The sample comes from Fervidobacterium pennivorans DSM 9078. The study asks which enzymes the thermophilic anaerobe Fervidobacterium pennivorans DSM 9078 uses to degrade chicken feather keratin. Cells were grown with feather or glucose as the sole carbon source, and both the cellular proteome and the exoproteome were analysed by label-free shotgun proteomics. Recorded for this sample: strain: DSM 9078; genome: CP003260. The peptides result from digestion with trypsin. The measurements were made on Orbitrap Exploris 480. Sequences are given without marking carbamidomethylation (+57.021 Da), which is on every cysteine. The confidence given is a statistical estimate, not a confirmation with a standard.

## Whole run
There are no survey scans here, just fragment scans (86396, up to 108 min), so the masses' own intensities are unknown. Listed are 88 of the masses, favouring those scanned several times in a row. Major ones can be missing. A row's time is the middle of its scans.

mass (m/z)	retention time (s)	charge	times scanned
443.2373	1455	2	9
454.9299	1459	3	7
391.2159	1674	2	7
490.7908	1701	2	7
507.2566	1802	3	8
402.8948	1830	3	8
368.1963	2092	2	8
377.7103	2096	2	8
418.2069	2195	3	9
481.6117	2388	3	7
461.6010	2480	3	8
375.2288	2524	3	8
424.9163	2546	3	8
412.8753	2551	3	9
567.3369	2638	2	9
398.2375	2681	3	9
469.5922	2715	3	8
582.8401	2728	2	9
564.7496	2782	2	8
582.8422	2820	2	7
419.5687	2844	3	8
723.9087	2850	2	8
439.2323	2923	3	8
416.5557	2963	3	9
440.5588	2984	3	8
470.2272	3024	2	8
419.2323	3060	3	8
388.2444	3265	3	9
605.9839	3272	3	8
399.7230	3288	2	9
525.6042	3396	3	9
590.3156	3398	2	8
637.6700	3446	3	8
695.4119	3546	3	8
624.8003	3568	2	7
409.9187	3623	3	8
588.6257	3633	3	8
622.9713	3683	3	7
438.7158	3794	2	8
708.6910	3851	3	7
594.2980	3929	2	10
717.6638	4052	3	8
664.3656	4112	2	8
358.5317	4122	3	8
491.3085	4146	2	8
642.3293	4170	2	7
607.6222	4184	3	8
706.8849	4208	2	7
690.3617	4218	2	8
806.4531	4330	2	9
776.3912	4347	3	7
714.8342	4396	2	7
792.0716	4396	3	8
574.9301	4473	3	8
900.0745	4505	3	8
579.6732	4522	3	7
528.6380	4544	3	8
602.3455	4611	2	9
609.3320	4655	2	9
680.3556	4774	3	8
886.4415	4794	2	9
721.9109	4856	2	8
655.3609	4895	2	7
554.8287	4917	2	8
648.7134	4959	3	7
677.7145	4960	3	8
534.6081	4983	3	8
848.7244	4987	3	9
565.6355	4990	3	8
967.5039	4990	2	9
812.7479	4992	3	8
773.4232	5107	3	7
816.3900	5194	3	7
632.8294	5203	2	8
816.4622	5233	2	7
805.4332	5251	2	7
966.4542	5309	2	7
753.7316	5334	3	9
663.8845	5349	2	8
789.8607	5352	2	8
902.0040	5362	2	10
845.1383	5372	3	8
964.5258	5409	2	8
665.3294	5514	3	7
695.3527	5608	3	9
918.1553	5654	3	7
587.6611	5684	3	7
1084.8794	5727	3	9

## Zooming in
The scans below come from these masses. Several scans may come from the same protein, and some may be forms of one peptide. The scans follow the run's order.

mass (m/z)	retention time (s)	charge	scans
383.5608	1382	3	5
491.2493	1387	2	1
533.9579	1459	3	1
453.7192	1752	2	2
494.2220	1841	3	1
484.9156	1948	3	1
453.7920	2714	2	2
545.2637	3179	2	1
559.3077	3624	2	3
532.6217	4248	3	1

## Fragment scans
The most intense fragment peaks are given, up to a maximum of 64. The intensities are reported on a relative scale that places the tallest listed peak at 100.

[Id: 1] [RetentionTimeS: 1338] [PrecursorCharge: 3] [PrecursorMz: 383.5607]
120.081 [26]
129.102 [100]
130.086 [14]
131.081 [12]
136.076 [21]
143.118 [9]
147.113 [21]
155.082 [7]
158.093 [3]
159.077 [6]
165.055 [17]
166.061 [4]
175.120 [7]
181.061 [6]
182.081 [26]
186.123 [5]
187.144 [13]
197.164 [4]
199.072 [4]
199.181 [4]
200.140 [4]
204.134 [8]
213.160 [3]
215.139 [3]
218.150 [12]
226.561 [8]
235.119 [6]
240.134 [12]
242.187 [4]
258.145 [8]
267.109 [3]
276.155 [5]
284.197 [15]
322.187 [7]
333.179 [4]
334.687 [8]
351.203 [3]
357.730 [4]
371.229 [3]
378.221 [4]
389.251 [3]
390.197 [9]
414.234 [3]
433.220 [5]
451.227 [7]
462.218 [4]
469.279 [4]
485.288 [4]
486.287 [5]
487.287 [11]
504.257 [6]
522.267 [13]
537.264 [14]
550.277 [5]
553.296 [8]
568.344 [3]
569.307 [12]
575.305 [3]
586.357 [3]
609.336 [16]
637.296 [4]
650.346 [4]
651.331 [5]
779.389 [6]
Possible sequences:
1) KLKEIFNEK, probability 0.99
Source protein: tRNA(Ile)-lysidine synthase (tilS, H9UAJ6)
Marked peaks: 147.113 y1, 276.155 y2, 390.197 y3, 537.264 y4, 650.346 y5, 779.389 y6, 242.187 b2, 129.102 y1-H2O, 130.086 y1-NH3, 258.145 y2-H2O, 120.081 imm(F)

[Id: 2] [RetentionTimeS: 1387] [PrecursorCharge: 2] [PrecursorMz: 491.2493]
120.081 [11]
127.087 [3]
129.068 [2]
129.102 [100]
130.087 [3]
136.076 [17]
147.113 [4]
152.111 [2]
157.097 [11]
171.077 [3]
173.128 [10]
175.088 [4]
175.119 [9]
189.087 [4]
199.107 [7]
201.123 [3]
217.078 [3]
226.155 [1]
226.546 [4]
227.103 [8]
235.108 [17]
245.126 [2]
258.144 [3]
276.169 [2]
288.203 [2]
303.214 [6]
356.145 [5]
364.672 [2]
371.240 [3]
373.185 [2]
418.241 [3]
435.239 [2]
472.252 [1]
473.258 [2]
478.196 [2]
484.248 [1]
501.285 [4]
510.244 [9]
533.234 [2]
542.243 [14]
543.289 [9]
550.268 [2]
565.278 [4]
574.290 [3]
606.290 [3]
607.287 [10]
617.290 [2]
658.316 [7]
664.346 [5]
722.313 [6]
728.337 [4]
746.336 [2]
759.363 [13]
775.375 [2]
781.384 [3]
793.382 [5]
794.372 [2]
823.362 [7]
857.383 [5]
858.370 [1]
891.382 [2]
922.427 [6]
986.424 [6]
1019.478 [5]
Possible sequences: no peptide assigned
Part of the spectrum fits: DFKPEEYM(ox)DRK, charge 3, m/z 491.89; its peaks: 147.113 y1, 303.214 y2, 418.241 y3, 565.278 y4, 617.290 b5, 728.337 y5, 746.336 b6, 857.383 y6, 986.424 y7

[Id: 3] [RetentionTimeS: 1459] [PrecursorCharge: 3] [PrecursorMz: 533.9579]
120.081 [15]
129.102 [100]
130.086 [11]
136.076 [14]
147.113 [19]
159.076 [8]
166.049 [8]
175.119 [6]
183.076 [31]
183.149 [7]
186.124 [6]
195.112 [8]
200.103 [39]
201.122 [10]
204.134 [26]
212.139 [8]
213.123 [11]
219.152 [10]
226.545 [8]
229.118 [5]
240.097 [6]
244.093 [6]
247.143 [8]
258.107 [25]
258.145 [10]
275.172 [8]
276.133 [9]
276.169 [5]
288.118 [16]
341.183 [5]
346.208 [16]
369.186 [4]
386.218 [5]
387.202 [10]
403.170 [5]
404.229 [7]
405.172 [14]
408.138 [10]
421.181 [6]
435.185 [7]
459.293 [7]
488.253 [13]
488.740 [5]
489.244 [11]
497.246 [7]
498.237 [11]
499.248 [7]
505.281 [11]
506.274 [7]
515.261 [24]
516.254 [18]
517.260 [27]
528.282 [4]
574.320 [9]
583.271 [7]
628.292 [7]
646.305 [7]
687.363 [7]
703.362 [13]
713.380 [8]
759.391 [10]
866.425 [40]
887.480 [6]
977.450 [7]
Possible sequences:
1) KVENEIKIEPTDGK, probability 0.90
Source protein: Alpha-amylase (Ferpe_1956, H9UER2)
Marked peaks: 147.113 y1, 204.134 y2, 517.260 y5, 646.305 y6, 759.391 y7, 887.480 y8, 713.380 b6, 129.102 y1-H2O, 130.086 y1-NH3, 186.124 y2-H2O, 499.248 y5-H2O, 628.292 y6-H2O, 583.271 b5-NH3, 528.282 precursor-NH3^3

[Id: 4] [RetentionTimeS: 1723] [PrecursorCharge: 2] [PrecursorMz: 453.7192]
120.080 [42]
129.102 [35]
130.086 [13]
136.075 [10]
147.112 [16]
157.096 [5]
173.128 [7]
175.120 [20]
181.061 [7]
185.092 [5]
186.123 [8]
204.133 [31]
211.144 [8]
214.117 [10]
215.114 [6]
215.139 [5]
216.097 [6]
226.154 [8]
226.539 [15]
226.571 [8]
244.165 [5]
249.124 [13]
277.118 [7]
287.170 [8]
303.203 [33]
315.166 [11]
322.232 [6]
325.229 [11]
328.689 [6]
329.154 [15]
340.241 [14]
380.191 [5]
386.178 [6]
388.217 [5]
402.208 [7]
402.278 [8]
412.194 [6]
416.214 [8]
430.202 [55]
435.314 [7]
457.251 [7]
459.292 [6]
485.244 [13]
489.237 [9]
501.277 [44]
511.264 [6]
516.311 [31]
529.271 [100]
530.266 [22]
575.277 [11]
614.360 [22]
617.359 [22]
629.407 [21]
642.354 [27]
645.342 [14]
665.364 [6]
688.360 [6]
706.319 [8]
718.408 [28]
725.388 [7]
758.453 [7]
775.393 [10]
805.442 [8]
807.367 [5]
Possible sequences:
1) MSIEEAAR, probability 0.90
Source protein: tRNA(Ile)-lysidine synthase (tilS, H9UAJ6)
Marked peaks: 175.120 y1, 575.277 y5, 688.360 y6, 775.393 y7
Another precursor seems to contribute: RGDTVITTGGVVGK, charge 3, m/z 453.92; its peaks: 147.112 y1, 204.133 y2, 303.203 y3, 329.154 b3, 430.202 b4, 459.292 y5, 516.311 y6, 529.271 b5, 617.359 y7, 642.354 b6, 718.408 y8

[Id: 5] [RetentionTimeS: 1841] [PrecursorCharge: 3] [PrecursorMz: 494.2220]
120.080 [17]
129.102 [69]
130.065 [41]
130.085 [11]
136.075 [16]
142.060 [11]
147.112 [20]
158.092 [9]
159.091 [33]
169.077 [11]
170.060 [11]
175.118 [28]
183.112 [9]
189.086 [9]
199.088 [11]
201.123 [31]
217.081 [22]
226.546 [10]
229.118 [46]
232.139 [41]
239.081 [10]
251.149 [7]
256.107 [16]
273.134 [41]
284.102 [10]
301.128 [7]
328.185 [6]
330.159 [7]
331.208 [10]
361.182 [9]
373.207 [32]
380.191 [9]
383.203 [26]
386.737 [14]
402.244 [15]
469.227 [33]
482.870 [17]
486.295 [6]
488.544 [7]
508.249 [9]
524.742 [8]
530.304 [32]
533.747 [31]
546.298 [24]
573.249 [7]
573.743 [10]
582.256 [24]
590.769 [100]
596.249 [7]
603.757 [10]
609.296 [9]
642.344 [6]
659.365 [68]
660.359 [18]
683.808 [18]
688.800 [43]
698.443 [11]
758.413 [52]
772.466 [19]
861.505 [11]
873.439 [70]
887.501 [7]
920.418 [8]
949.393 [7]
Possible sequences:
1) NWNEGDRTFEGR, probability 0.99
Source protein: tRNA(Ile)-lysidine synthase (tilS, H9UAJ6)
Marked peaks: 175.118 y1, 232.139 y2, 361.182 y3, 508.249 y4, 609.296 y5, 383.203 y6^2, 469.227 y8^2, 533.747 y9^2, 590.769 y10^2, 683.808 y11^2, 301.128 b2, 158.092 y1-NH3, 920.418 y8-NH3, 524.742 y9-H2O^2, 582.256 y10-NH3^2, 284.102 b2-NH3, 273.134 a2, 488.544 precursor-NH3^3, 120.080 imm(F), 159.091 imm(W)
Another precursor seems to contribute: IDVEQAGVR, charge 2, m/z 493.77; its peaks: 229.118 b2, 328.185 b3, 331.208 y3, 402.244 y4, 530.304 y5, 758.413 y7, 873.439 y8

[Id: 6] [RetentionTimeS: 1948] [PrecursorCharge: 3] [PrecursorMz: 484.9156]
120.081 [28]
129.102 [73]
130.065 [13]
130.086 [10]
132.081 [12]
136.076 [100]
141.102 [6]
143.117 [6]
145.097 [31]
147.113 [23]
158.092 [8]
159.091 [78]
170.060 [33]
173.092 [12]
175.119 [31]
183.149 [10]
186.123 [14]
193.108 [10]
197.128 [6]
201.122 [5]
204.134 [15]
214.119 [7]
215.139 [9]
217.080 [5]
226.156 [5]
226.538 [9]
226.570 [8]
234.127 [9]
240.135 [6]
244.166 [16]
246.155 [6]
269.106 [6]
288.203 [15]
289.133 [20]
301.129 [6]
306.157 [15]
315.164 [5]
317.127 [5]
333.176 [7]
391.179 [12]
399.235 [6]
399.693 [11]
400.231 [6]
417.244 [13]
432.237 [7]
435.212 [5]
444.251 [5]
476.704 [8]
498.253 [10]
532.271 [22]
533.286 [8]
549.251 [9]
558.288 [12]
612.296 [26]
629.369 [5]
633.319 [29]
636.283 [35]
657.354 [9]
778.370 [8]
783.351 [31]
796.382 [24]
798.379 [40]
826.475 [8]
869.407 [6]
Possible sequences:
1) NVKDTVYTDEIR, probability 0.99
Source protein: Alpha-amylase (Ferpe_1956, H9UER2)
Marked peaks: 175.119 y1, 288.203 y2, 417.244 y3, 532.271 y4, 633.319 y5, 796.382 y6, 214.119 b2, 558.288 b5, 657.354 b6, 158.092 y1-NH3, 399.235 y3-H2O, 778.370 y6-H2O, 186.123 a2, 136.076 imm(Y)
Another precursor seems to contribute: WFSSEEGK, charge 2, m/z 485.22; its peaks: 147.113 y1, 204.134 y2, 333.176 y3, 549.251 y5, 636.283 y6, 783.351 y7

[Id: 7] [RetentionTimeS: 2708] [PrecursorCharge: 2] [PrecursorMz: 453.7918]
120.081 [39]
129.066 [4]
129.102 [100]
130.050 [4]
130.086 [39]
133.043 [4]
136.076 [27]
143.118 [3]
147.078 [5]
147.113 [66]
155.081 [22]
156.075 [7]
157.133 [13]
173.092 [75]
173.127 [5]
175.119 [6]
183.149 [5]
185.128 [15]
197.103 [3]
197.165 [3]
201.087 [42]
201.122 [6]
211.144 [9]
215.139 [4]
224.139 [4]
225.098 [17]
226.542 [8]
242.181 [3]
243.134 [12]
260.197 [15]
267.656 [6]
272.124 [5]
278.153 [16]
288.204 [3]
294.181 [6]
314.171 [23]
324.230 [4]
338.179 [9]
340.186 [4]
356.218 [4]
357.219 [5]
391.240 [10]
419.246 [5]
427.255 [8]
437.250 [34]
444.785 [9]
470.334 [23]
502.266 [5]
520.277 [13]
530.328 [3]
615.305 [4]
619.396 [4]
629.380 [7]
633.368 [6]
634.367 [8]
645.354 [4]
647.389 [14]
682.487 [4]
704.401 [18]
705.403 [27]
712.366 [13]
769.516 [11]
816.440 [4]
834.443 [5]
Possible sequences:
1) HSIVPLLK, probability 0.99
Source protein: tRNA(Ile)-lysidine synthase (tilS, H9UAJ6)
Marked peaks: 147.113 y1, 260.197 y2, 470.334 y4, 682.487 y6, 769.516 y7, 225.098 b2, 338.179 b3, 437.250 b4, 267.656 b5^2, 647.389 b6, 129.102 y1-H2O, 130.086 y1-NH3, 629.380 b6-H2O, 197.103 a2, 619.396 a6, 444.785 precursor-H2O^2, 324.230 int. PLL
Another precursor seems to contribute: AEAIELMK, charge 2, m/z 452.74; its peaks: 201.087 b2, 272.124 b3, 278.153 y2, 391.240 y3, 520.277 y4, 633.368 y5, 704.401 y6

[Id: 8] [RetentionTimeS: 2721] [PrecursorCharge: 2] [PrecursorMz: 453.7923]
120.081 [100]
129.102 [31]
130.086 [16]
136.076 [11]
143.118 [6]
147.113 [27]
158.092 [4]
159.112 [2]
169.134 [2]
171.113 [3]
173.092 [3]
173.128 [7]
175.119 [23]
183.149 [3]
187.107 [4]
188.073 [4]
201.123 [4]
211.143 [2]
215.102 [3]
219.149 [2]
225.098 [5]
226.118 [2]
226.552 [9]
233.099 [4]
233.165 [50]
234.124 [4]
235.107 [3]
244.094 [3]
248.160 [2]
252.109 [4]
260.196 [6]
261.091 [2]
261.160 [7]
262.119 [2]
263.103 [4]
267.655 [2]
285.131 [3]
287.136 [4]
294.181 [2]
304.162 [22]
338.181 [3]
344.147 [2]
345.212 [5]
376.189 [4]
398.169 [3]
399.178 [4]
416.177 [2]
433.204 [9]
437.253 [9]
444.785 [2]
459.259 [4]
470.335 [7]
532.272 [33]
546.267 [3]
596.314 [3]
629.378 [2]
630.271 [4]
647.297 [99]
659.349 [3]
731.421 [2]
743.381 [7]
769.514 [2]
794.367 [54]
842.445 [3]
The same precursor as scan 7 and at about the same time. Shared peaks include that scan's b2, b3, b4, b5^2, y1, y2, y4 and y7.
Possible sequences:
1) HSIVPLLK, probability 0.90
Source protein: tRNA(Ile)-lysidine synthase (tilS, H9UAJ6)
Marked peaks: 147.113 y1, 260.196 y2, 470.335 y4, 769.514 y7, 225.098 b2, 338.181 b3, 437.253 b4, 267.655 b5^2, 129.102 y1-H2O, 130.086 y1-NH3, 629.378 b6-H2O, 444.785 precursor-H2O^2

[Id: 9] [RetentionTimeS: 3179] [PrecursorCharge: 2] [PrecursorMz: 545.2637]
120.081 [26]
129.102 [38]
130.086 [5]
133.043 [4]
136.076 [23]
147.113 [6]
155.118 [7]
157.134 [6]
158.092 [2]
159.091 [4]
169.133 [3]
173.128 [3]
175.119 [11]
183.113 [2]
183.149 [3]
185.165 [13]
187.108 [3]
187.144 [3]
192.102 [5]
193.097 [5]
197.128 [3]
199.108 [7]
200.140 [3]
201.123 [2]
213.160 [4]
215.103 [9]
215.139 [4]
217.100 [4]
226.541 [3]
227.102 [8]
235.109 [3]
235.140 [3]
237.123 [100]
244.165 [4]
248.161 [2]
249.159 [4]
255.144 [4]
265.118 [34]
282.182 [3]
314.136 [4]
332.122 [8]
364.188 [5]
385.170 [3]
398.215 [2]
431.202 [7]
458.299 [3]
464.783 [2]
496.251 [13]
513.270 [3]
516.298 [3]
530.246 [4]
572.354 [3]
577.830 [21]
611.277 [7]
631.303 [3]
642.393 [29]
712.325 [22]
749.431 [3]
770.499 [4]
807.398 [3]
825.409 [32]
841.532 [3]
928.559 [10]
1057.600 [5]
Possible sequences:
1) TYLTDFSSR, probability 0.99
Source protein: tRNA(Ile)-lysidine synthase (tilS, H9UAJ6)
Marked peaks: 175.119 y1, 496.251 y4, 611.277 y5, 712.325 y6, 825.409 y7, 265.118 b2, 158.092 y1-NH3, 807.398 y7-H2O, 237.123 a2, 187.144 int. LT-CO, 197.128 int. LT-H2O, 215.139 int. LT, 235.109 int. FS, 120.081 imm(F), 136.076 imm(Y)
Another precursor seems to contribute: TYVIPESAKPISGLR, charge 3, m/z 544.31; its peaks: 364.188 b3, 642.393 y6, 928.559 y9, 1057.600 y10

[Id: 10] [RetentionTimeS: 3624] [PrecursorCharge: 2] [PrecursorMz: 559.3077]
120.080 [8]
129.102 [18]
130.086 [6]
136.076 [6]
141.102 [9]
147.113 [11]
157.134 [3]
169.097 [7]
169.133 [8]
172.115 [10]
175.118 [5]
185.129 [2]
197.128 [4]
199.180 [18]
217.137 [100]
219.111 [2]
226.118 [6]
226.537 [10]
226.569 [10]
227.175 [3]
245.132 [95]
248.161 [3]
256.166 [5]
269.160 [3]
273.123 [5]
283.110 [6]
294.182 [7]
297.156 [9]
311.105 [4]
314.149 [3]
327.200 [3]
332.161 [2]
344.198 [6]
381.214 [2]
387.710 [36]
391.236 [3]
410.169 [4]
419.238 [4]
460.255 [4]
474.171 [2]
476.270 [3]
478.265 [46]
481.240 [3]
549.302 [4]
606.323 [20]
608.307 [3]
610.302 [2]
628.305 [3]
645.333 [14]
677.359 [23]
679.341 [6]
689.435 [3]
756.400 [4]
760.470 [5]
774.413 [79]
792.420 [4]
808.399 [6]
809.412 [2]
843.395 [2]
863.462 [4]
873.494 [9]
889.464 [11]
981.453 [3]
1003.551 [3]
Possible sequences: unidentified
Part of the spectrum fits: AAIALAAGADFK, charge 2, m/z 559.81; its peaks: 147.113 y1, 256.166 b3, 294.182 y2, 327.200 b4, 608.307 y6, 679.341 y7, 792.420 y8, 863.462 y9

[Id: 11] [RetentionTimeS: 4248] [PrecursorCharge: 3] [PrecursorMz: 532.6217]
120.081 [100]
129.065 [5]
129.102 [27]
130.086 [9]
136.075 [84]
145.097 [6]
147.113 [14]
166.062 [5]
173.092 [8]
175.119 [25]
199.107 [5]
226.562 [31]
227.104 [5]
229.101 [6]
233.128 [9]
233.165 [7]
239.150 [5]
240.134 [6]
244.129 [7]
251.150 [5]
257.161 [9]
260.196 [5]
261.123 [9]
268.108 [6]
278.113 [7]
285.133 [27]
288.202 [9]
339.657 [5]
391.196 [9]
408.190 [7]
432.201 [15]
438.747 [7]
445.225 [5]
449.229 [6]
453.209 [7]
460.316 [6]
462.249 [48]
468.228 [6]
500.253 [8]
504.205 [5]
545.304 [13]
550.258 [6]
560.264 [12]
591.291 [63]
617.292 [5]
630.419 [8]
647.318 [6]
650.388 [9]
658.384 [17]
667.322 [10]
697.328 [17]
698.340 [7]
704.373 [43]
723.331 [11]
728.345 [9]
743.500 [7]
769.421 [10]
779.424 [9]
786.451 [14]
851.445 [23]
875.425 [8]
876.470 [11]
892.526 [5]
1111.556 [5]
Possible sequences:
1) LHSDPFLQIEQLR, probability 0.99
Source protein: tRNA(Ile)-lysidine synthase (tilS, H9UAJ6)
Marked peaks: 175.119 y1, 288.202 y2, 545.304 y4, 658.384 y5, 786.451 y6, 251.150 b2, 453.209 b4, 227.104 b4^2, 550.258 b5, 697.328 b6, 769.421 y6-NH3, 120.081 imm(F)
Another precursor seems to contribute: QKPMPYFLEGMVR, charge 3, m/z 532.61; its peaks: 257.161 b2, 462.249 y4, 591.291 y5, 704.373 y6, 851.445 y7, 1111.556 y9

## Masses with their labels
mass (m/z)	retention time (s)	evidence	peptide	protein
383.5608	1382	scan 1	KLKEIFNEK	tilS
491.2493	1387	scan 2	unknown	-
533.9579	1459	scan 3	KVENEIKIEPTDGK	Alpha-amylase (H9UER2)
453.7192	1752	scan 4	MSIEEAAR	tilS
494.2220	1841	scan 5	NWNEGDRTFEGR	tilS
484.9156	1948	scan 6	NVKDTVYTDEIR	Alpha-amylase (H9UER2)
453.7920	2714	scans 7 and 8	HSIVPLLK	tilS
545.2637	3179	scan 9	TYLTDFSSR	tilS
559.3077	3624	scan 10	unknown	-
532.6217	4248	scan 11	LHSDPFLQIEQLR	tilS

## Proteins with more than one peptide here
- Scans 1, 4, 5, 7, 8, 9 and 11: 6 peptides of tRNA(Ile)-lysidine synthase (tilS, H9UAJ6). These scans cover residues 2-10, 111-118, 214-221, 265-277 and 383-403 of its 451 residues.
- Scans 3 and 6: 2 peptides of Alpha-amylase (Ferpe_1956, H9UER2). These scans cover residues 587-600 and 625-636 of its 849 residues.